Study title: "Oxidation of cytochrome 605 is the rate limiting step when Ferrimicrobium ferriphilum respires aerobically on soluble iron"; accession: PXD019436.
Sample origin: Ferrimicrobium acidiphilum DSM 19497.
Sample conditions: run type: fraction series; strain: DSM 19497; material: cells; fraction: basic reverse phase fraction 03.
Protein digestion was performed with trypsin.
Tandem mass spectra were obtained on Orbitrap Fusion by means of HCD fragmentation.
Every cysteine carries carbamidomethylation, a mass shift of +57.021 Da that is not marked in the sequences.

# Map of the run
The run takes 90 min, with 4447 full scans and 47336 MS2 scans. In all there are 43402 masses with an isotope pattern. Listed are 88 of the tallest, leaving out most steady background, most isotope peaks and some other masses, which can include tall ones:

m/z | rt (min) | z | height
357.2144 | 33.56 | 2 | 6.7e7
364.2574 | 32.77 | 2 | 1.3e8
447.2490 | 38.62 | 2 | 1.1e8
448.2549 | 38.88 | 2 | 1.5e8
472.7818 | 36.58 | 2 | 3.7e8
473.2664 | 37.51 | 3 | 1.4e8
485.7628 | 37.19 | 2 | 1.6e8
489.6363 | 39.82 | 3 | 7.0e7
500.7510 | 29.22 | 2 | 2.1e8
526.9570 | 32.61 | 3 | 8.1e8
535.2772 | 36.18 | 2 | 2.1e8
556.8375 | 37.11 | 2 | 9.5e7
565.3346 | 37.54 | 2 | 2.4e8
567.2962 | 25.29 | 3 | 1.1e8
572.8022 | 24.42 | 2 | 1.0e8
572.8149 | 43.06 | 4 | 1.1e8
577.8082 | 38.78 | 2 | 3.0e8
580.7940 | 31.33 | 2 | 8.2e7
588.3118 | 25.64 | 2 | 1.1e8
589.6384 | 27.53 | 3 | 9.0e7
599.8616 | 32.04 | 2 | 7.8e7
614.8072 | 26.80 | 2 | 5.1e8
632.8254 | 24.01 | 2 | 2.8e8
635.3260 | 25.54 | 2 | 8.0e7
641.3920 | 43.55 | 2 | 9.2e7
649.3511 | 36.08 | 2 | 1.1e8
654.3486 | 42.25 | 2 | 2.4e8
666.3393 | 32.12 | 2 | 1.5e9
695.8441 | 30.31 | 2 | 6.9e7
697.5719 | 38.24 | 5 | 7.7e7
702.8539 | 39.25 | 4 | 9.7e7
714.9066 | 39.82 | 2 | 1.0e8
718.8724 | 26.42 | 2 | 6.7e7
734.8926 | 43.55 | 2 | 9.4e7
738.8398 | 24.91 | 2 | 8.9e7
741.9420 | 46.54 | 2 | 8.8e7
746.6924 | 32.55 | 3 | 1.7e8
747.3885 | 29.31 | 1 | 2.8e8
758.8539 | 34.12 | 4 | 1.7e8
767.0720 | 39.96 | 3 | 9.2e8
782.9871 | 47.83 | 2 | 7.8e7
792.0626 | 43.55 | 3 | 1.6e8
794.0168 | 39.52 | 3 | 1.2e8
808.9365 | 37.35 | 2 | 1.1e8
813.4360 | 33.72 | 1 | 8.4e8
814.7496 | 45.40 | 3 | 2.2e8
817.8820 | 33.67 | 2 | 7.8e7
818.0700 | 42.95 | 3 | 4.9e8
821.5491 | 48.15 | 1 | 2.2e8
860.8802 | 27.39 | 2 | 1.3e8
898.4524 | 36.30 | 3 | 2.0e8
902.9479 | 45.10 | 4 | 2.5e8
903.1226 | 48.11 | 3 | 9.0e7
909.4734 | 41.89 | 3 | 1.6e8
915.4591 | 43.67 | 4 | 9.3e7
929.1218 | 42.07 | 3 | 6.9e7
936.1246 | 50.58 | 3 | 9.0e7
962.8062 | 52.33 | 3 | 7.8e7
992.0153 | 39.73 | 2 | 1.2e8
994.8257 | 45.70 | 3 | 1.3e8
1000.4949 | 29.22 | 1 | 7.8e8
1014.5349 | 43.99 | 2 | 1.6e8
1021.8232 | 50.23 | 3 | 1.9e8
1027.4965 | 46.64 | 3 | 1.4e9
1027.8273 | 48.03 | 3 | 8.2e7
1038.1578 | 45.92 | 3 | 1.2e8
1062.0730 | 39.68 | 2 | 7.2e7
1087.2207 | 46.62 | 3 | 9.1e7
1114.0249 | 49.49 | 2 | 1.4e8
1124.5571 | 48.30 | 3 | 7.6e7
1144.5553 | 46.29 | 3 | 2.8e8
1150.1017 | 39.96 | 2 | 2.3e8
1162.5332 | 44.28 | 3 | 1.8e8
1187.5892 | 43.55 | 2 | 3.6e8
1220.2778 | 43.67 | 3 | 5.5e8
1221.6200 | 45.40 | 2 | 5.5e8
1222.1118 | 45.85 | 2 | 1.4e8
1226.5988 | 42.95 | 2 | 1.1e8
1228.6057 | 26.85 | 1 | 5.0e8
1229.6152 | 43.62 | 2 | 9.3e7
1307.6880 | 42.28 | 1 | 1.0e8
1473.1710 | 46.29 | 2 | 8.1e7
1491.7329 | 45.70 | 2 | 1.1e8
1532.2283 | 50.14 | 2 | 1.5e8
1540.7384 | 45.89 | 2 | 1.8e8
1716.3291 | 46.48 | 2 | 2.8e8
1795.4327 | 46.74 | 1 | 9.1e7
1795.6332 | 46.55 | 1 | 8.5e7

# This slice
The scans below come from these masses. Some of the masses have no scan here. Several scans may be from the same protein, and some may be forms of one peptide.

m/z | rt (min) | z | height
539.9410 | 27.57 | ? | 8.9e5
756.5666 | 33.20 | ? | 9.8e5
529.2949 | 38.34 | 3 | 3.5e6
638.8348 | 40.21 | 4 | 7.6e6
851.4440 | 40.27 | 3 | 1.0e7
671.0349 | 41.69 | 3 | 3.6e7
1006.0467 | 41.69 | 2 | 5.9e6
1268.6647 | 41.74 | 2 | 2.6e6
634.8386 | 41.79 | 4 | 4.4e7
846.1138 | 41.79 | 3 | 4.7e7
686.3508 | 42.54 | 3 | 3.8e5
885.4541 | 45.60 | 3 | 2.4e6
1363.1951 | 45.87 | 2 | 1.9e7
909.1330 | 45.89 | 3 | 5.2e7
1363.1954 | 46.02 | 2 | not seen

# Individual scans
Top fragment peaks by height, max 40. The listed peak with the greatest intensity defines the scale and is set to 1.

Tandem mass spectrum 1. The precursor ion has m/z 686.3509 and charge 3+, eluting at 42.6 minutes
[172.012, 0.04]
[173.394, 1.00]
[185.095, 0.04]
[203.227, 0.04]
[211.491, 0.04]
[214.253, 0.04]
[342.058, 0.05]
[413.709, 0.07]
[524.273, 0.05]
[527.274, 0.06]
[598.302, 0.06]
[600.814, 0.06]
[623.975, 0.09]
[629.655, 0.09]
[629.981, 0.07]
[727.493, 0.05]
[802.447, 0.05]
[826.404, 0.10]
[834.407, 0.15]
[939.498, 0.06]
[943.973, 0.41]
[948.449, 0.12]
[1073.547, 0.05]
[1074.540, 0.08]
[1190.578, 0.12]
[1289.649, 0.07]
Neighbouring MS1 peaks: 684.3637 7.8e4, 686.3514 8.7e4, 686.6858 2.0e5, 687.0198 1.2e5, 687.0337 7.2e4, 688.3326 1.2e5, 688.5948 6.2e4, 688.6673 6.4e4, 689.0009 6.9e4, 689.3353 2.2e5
Peak assignments:
m/z 524.273: y4
m/z 834.407: y6
m/z 948.449: y7
m/z 1190.578: y9
m/z 1289.649: y10
m/z 943.973: y15^2+
m/z 629.655: y15^3+
m/z 598.302: int PISHY
First choice: GIPISHYVELNFYTFEK (probable)

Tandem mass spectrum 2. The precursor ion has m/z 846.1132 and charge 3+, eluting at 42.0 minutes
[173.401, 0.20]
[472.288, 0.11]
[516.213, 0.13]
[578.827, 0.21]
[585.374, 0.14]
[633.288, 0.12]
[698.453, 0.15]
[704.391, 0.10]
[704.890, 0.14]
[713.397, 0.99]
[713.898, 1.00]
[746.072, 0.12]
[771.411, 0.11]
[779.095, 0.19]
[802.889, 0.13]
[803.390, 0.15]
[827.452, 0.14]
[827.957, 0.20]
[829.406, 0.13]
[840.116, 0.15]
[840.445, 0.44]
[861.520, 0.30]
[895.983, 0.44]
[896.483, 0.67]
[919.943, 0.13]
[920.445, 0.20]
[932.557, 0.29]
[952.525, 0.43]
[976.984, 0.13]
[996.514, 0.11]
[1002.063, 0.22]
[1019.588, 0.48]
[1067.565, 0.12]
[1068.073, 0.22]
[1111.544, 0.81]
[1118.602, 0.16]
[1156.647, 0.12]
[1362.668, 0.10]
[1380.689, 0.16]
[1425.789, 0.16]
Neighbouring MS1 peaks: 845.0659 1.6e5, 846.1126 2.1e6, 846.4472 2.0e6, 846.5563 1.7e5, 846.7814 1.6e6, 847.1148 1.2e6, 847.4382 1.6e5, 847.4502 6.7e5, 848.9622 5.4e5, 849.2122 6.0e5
Peak assignments:
m/z 472.288: y4
m/z 585.374: y5
m/z 698.453: y6
m/z 861.520: y7
m/z 932.557: y8
m/z 1019.588: y9
m/z 1156.647: y10
m/z 578.827: y10^2+
m/z 1425.789: y13
m/z 713.397: y13^2+
m/z 827.452: y15^2+
m/z 895.983: y16^2+
m/z 952.525: y17^2+
m/z 1002.063: y18^2+
m/z 633.288: b6
m/z 996.514: b9
m/z 1111.544: b10
m/z 1380.689: b13
m/z 802.889: b15^2+
m/z 919.943: b17^2+
m/z 704.391: y13-H2O^2+
m/z 704.890: y13-NH3^2+
m/z 516.213: b5-H2O
m/z 1362.668: b13-H2O
m/z 829.406: b16-H2O^2+
m/z 840.116: precursor-H2O^3+
m/z 840.445: precursor-NH3^3+
m/z 713.898: y13^2+ isotope
m/z 803.390: b15^2+ isotope
m/z 827.957: y15^2+ isotope
m/z 896.483: y16^2+ isotope
m/z 920.445: b17^2+ isotope
First choice: SDVTMVLHLDPATHSAYLLSLPR (confident)

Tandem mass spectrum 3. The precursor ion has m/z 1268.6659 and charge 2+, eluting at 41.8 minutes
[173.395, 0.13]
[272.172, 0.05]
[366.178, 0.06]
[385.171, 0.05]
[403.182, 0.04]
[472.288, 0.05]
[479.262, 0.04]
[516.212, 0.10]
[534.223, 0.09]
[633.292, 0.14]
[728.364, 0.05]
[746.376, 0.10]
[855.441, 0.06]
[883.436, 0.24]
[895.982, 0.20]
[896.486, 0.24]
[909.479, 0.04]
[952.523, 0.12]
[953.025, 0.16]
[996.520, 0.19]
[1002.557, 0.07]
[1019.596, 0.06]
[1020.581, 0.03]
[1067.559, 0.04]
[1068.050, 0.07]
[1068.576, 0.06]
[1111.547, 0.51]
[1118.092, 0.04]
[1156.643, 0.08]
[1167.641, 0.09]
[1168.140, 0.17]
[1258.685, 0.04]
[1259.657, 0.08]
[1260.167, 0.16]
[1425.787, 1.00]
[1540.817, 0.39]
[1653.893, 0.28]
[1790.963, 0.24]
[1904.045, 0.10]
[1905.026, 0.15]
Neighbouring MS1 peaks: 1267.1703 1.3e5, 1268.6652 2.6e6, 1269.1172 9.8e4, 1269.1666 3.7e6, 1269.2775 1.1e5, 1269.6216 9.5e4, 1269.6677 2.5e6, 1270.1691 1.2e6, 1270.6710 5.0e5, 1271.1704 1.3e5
Same neutral mass as scan 2, in a different charge state and at about the same time. Shared peaks include scan 2's b9, b10, y4, y9, y10, y13, y16^2+ and y17^2+.
Peak assignments:
m/z 272.172: y2
m/z 472.288: y4
m/z 1019.596: y9
m/z 1156.643: y10
m/z 1425.787: y13
m/z 1540.817: y14
m/z 1653.893: y15
m/z 1790.963: y16
m/z 895.982: y16^2+
m/z 1904.045: y17
m/z 952.523: y17^2+
m/z 1167.641: y21^2+
m/z 403.182: b4
m/z 534.223: b5
m/z 633.292: b6
m/z 746.376: b7
m/z 883.436: b8
m/z 996.520: b9
m/z 1111.547: b10
m/z 1002.557: y9-NH3
m/z 385.171: b4-H2O
m/z 516.212: b5-H2O
m/z 728.364: b7-H2O
m/z 855.441: a8
m/z 1259.657: precursor-H2O^2+
m/z 366.178: int HLD
m/z 479.262: int LHLD
m/z 896.486: y16^2+ isotope
m/z 953.025: y17^2+ isotope
m/z 1168.140: y21^2+ isotope
m/z 1260.167: precursor-H2O^2+ isotope
First choice: SDVTMVLHLDPATHSAYLLSLPR (confident)

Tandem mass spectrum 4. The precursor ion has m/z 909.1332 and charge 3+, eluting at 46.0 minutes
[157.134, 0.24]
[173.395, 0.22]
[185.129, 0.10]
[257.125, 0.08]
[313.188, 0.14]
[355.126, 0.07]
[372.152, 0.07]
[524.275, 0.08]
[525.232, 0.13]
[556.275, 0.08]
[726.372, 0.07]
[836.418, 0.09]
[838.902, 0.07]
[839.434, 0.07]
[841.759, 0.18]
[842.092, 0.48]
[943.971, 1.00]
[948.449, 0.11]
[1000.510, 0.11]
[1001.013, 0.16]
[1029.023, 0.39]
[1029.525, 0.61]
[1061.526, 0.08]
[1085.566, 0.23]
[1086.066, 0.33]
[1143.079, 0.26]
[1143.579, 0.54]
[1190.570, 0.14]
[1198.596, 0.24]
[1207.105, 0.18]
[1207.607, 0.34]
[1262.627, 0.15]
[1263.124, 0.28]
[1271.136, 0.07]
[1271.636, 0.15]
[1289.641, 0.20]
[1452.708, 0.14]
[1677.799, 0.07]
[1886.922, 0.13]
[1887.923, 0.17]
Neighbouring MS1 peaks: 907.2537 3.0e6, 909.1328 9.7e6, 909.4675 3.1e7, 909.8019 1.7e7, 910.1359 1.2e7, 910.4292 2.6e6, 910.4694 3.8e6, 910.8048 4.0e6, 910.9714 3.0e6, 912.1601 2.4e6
Relative to scan 1, this peptide measures about 668.35 Da heavier. Recurring here: scan 1's y4, y7, y9, y10 and y15^2+.
Peak assignments:
m/z 524.275: y4
m/z 948.449: y7
m/z 1061.526: y8
m/z 1190.570: y9
m/z 1289.641: y10
m/z 1452.708: y11
m/z 838.902: y13^2+
m/z 1886.922: y15
m/z 943.971: y15^2+
m/z 1000.510: y16^2+
m/z 1029.023: y17^2+
m/z 1085.566: y18^2+
m/z 1143.079: y19^2+
m/z 1207.105: y20^2+
m/z 1271.136: y21^2+
m/z 185.129: b2
m/z 313.188: b3
m/z 556.275: b5
m/z 726.372: b7
m/z 1271.636: y10-H2O
m/z 1198.596: y20-NH3^2+
m/z 1262.627: y21-NH3^2+
m/z 1143.579: b20-NH3^2+
m/z 157.134: a2
m/z 257.125: int QQ
m/z 372.152: int QQD
m/z 1001.013: y16^2+ isotope
m/z 1029.525: y17^2+ isotope
m/z 1086.066: y18^2+ isotope
m/z 1207.607: y20^2+ isotope
m/z 1263.124: y21-NH3^2+ isotope
m/z 1887.923: y15 isotope
First choice: AIQQDLGIPISHYVELNFYTFEK (confident)

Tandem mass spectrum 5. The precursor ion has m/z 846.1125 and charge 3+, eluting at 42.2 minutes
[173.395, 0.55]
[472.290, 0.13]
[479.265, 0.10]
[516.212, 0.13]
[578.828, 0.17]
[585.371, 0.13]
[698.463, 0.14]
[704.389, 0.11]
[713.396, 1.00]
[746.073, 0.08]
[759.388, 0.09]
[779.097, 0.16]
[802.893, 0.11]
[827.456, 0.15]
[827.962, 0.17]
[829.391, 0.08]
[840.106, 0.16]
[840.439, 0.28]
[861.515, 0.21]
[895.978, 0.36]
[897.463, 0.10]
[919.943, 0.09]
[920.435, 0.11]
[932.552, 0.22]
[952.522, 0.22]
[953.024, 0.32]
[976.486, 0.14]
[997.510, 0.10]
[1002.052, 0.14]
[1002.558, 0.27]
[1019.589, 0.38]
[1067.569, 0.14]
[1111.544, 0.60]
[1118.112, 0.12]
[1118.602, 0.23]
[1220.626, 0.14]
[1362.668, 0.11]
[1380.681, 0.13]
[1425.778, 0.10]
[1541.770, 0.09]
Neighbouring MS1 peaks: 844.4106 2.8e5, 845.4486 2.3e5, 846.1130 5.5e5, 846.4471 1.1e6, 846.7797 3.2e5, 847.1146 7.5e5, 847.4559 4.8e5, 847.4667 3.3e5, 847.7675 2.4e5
Same neutral mass as scan 3, in a different charge state and at about the same time. The peaks in common include scan 3's b10, y4, y9, y13, y16^2+ and y17^2+.
Peak assignments:
m/z 472.290: y4
m/z 585.371: y5
m/z 698.463: y6
m/z 861.515: y7
m/z 932.552: y8
m/z 1019.589: y9
m/z 578.828: y10^2+
m/z 1425.778: y13
m/z 713.396: y13^2+
m/z 827.456: y15^2+
m/z 895.978: y16^2+
m/z 952.522: y17^2+
m/z 1002.052: y18^2+
m/z 1067.569: y19^2+
m/z 1118.112: y20^2+
m/z 1111.544: b10
m/z 1380.681: b13
m/z 759.388: b14^2+
m/z 802.893: b15^2+
m/z 919.943: b17^2+
m/z 976.486: b18^2+
m/z 1002.558: y9-NH3
m/z 704.389: y13-H2O^2+
m/z 516.212: b5-H2O
m/z 1362.668: b13-H2O
m/z 829.391: b16-H2O^2+
m/z 840.106: precursor-H2O^3+
m/z 840.439: precursor-NH3^3+
m/z 827.962: y15^2+ isotope
m/z 953.024: y17^2+ isotope
First choice: SDVTMVLHLDPATHSAYLLSLPR (confident)

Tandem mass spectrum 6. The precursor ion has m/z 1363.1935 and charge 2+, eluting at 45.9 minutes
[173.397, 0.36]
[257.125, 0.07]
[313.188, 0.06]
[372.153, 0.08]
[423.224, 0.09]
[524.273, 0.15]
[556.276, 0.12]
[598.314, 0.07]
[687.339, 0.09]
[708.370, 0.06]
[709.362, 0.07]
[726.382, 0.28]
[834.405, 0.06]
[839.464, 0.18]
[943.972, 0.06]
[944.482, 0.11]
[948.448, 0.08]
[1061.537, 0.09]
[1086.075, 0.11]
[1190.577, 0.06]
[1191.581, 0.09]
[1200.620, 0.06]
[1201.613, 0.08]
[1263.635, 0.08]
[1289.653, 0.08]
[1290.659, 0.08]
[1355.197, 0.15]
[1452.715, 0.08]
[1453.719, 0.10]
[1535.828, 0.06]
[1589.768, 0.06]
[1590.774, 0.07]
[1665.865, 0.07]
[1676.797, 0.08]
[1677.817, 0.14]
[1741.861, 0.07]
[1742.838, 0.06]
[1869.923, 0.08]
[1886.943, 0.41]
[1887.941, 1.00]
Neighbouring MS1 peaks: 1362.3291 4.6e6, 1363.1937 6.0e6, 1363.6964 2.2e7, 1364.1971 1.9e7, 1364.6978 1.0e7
Same neutral mass as scan 4, at another charge and at about the same time. The peaks in common include scan 4's y4, y7, y8, y9, y10, y11, y15 and y15^2+.
Peak assignments:
m/z 423.224: y3
m/z 524.273: y4
m/z 687.339: y5
m/z 834.405: y6
m/z 948.448: y7
m/z 1061.537: y8
m/z 1190.577: y9
m/z 1289.653: y10
m/z 1452.715: y11
m/z 1589.768: y12
m/z 1676.797: y13
m/z 1886.943: y15
m/z 943.972: y15^2+
m/z 313.188: b3
m/z 556.276: b5
m/z 726.382: b7
m/z 839.464: b8
m/z 1535.828: b14
m/z 1869.923: y15-NH3
m/z 708.370: b7-H2O
m/z 709.362: b7-NH3
m/z 257.125: int QQ
m/z 372.153: int QQD
m/z 944.482: y15^2+ isotope
m/z 1290.659: y10 isotope
m/z 1453.719: y11 isotope
m/z 1590.774: y12 isotope
First choice: AIQQDLGIPISHYVELNFYTFEK (confident)

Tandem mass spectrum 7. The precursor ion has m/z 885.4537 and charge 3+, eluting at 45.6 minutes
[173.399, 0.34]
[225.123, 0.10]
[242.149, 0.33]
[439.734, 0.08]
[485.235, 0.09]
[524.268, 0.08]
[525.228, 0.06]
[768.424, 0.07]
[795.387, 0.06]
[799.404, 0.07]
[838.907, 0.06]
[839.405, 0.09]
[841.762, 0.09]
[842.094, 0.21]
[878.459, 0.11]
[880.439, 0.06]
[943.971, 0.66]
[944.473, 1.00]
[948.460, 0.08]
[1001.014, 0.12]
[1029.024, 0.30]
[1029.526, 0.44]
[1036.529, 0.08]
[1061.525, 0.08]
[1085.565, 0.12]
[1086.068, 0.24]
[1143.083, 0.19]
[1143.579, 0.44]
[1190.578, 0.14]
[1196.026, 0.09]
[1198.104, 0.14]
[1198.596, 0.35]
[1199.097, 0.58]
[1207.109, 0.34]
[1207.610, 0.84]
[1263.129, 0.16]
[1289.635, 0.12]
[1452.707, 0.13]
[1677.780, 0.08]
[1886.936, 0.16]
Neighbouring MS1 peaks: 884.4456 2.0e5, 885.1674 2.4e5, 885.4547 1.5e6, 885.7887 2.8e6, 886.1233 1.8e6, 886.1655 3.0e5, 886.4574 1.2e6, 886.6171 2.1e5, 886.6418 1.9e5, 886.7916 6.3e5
Relative to scan 6, this peptide measures about 71.03 Da lighter. Shared peaks include that scan's y4, y7, y8, y9, y10, y11, y15 and y15^2+. Shifted by that mass: that scan's b3 to 242.149 (b2 here), b5 to 485.235 (b4 here), b8 to 768.424 (b7 here).
Peak assignments:
m/z 524.268: y4
m/z 948.460: y7
m/z 1061.525: y8
m/z 1190.578: y9
m/z 1289.635: y10
m/z 1452.707: y11
m/z 795.387: y12^2+
m/z 838.907: y13^2+
m/z 1886.936: y15
m/z 943.971: y15^2+
m/z 1029.024: y17^2+
m/z 1085.565: y18^2+
m/z 1143.083: y19^2+
m/z 1207.109: y20^2+
m/z 242.149: b2
m/z 485.235: b4
m/z 768.424: b7
m/z 1198.104: y20-H2O^2+
m/z 1198.596: y20-NH3^2+
m/z 225.123: b2-NH3
m/z 839.405: y13^2+ isotope
m/z 944.473: y15^2+ isotope
m/z 1029.526: y17^2+ isotope
m/z 1086.068: y18^2+ isotope
m/z 1143.579: y19^2+ isotope
m/z 1199.097: y20-NH3^2+ isotope
m/z 1207.610: y20^2+ isotope
First choice: IQQDLGIPISHYVELNFYTFEK (confident)

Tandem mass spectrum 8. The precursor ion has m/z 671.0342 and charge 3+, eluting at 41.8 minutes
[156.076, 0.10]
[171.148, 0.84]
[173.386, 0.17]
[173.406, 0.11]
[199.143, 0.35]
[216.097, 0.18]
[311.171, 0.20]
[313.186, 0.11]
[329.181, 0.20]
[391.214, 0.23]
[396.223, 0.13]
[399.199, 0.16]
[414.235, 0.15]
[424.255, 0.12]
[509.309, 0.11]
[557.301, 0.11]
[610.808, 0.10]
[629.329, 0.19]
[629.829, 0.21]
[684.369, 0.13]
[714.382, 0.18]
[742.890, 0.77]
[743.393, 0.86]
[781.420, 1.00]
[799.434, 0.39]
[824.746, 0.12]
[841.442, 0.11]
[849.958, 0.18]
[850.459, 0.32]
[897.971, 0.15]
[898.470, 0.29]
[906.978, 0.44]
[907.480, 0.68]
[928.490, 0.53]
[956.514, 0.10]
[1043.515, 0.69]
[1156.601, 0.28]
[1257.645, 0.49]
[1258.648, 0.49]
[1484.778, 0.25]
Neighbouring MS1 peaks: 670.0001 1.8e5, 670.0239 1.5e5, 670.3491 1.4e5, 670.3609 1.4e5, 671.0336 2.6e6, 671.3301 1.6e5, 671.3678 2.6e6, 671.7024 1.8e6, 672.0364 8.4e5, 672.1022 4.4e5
Peak assignments:
m/z 156.076: y1
m/z 399.199: y3
m/z 684.369: y6
m/z 781.420: y7
m/z 391.214: y7^2+
m/z 928.490: y8
m/z 1043.515: y9
m/z 1156.601: y10
m/z 1257.645: y11
m/z 629.329: y11^2+
m/z 714.382: y13^2+
m/z 1484.778: y14
m/z 742.890: y14^2+
m/z 799.434: y15^2+
m/z 849.958: y16^2+
m/z 906.978: y17^2+
m/z 956.514: y18^2+
m/z 199.143: b2
m/z 313.186: b3
m/z 414.235: b4
m/z 841.442: y16-NH3^2+
m/z 897.971: y17-H2O^2+
m/z 898.470: y17-NH3^2+
m/z 396.223: b4-H2O
m/z 509.309: b5-H2O
m/z 171.148: a2
m/z 216.097: int NT
m/z 311.171: int NTL-H2O
m/z 329.181: int NTL
m/z 629.829: y11^2+ isotope
m/z 743.393: y14^2+ isotope
m/z 850.459: y16^2+ isotope
m/z 907.480: y17^2+ isotope
m/z 1258.648: y11 isotope
First choice: VVNTLGGITIDFPTALKDH (confident)

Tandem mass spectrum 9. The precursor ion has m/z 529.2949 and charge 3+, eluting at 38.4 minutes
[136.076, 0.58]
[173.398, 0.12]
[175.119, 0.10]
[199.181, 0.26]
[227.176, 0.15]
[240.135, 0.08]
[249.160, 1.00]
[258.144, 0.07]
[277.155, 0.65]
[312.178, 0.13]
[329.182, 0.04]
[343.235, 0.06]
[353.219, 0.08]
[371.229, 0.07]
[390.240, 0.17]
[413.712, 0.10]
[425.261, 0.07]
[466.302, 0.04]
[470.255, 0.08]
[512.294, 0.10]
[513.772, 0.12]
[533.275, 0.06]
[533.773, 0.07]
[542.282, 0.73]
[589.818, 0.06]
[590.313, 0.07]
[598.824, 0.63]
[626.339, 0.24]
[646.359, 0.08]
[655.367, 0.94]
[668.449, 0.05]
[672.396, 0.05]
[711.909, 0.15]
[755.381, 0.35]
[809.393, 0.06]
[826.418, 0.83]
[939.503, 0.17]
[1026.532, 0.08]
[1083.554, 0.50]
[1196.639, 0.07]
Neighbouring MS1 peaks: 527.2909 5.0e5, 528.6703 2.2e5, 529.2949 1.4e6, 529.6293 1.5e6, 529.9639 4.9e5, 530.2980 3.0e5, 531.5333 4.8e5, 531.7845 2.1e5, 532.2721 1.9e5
Peak assignments:
m/z 175.119: y1
m/z 312.178: y2
m/z 425.261: y3
m/z 512.294: y4
m/z 626.339: y5
m/z 755.381: y6
m/z 826.418: y7
m/z 413.712: y7^2+
m/z 939.503: y8
m/z 470.255: y8^2+
m/z 1026.532: y9
m/z 513.772: y9^2+
m/z 1083.554: y10
m/z 542.282: y10^2+
m/z 1196.639: y11
m/z 598.824: y11^2+
m/z 655.367: y12^2+
m/z 711.909: y13^2+
m/z 277.155: b2
m/z 390.240: b3
m/z 809.393: y7-NH3
m/z 533.275: y10-H2O^2+
m/z 533.773: y10-NH3^2+
m/z 589.818: y11-H2O^2+
m/z 590.313: y11-NH3^2+
m/z 646.359: y12-H2O^2+
m/z 249.160: a2
m/z 199.181: int LL-CO
m/z 227.176: int LL
m/z 240.135: int LGS-H2O
m/z 258.144: int LGS
m/z 329.182: int GSIA
m/z 371.229: int LLGS
m/z 136.076: Y immonium
First choice: YLLLGSIAENSLHR (confident)

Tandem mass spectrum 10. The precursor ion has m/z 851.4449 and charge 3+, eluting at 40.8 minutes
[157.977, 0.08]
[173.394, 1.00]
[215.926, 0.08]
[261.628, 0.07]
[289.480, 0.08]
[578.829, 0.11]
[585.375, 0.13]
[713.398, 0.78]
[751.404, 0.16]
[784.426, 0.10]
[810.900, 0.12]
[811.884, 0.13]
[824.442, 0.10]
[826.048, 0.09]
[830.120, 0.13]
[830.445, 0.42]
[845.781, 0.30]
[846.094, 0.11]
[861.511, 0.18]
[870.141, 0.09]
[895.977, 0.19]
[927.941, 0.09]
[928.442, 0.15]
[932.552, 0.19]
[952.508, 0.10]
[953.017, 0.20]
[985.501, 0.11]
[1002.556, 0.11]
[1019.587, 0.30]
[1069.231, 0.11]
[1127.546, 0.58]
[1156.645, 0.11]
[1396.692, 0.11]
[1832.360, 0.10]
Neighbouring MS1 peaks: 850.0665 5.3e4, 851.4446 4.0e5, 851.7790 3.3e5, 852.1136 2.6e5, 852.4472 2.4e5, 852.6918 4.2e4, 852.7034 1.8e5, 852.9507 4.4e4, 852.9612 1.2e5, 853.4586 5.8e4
Compared with scan 2, this peptide measures about 16.00 Da heavier. Shared peaks include that scan's y7, y8, y9, y10, y10^2+, y13^2+, y16^2+ and y17^2+. Moved by the same mass, divided by the ion's charge: that scan's b10 to 1127.546, b13 to 1396.692, b15^2+ to 810.900, b17^2+ to 927.941.
Peak assignments:
m/z 585.375: y5
m/z 861.511: y7
m/z 932.552: y8
m/z 1019.587: y9
m/z 1156.645: y10
m/z 578.829: y10^2+
m/z 713.398: y13^2+
m/z 895.977: y16^2+
m/z 952.508: y17^2+
m/z 1127.546: b10
m/z 1396.692: b13
m/z 810.900: b15^2+
m/z 927.941: b17^2+
m/z 1002.556: y9-NH3
m/z 845.781: precursor-NH3^3+
m/z 928.442: b17^2+ isotope
m/z 953.017: y17^2+ isotope
First choice: SDVTM[Oxidation]VLHLDPATHSAYLLSLPR (probable)

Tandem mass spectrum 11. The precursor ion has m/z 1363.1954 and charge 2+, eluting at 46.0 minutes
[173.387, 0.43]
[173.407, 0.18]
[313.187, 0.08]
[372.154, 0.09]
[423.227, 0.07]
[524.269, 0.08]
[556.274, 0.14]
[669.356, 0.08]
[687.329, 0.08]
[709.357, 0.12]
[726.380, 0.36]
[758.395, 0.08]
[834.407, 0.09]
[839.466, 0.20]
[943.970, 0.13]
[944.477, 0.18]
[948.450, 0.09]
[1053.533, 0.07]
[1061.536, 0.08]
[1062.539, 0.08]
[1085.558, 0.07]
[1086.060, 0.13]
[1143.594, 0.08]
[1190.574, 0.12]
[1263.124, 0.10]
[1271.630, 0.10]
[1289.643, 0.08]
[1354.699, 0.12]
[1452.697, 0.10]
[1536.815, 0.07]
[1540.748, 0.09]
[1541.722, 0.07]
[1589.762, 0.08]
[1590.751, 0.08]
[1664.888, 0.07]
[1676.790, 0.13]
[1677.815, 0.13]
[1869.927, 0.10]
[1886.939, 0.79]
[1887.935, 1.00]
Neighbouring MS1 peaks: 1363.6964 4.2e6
Same neutral mass as scan 4, at another charge and at about the same time. Recurring here: scan 4's y7, y8, y9, y10, y11, y15, y15^2+ and y18^2+.
Peak assignments:
m/z 423.227: y3
m/z 524.269: y4
m/z 687.329: y5
m/z 834.407: y6
m/z 948.450: y7
m/z 1061.536: y8
m/z 1190.574: y9
m/z 1289.643: y10
m/z 1452.697: y11
m/z 1589.762: y12
m/z 1676.790: y13
m/z 1886.939: y15
m/z 943.970: y15^2+
m/z 1085.558: y18^2+
m/z 313.187: b3
m/z 556.274: b5
m/z 669.356: b6
m/z 726.380: b7
m/z 839.466: b8
m/z 1664.888: b15
m/z 1271.630: y10-H2O
m/z 1869.927: y15-NH3
m/z 709.357: b7-NH3
m/z 1143.594: b20-NH3^2+
m/z 1354.699: precursor-NH3^2+
m/z 372.154: int QQD
m/z 944.477: y15^2+ isotope
m/z 1062.539: y8 isotope
m/z 1086.060: y18^2+ isotope
m/z 1887.935: y15 isotope
First choice: AIQQDLGIPISHYVELNFYTFEK (confident)

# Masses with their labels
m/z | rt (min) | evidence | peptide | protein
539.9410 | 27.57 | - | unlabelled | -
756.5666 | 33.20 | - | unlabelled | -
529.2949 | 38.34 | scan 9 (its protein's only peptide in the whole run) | YLLLGSIAENSLHR | Uncharacterized protein (A0A0D8FRB7) (rests on one peptide)
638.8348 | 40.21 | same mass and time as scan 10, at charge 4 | SDVTM[Oxidation]VLHLDPATHSAYLLSLPR | yvhJ
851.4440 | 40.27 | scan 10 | SDVTM[Oxidation]VLHLDPATHSAYLLSLPR | yvhJ
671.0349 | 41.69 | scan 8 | VVNTLGGITIDFPTALKDH | yvhJ
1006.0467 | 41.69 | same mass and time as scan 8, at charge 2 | VVNTLGGITIDFPTALKDH | yvhJ
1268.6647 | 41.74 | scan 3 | SDVTMVLHLDPATHSAYLLSLPR | yvhJ
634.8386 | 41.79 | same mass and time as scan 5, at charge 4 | SDVTMVLHLDPATHSAYLLSLPR | yvhJ
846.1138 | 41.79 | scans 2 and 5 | SDVTMVLHLDPATHSAYLLSLPR | yvhJ
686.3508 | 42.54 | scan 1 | GIPISHYVELNFYTFEK | yvhJ
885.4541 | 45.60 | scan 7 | IQQDLGIPISHYVELNFYTFEK | yvhJ
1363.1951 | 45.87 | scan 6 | AIQQDLGIPISHYVELNFYTFEK | yvhJ
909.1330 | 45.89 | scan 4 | AIQQDLGIPISHYVELNFYTFEK | yvhJ
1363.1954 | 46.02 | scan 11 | AIQQDLGIPISHYVELNFYTFEK | yvhJ

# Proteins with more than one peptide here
- Scans 1, 2, 3, 4, 5, 6, 7, 8, 10 and 11: 5 peptides of Putative transcriptional regulator YvhJ (yvhJ, A0A0D8FXJ1). These scans cover residues 106-128 and 168-209 of its 530 residues.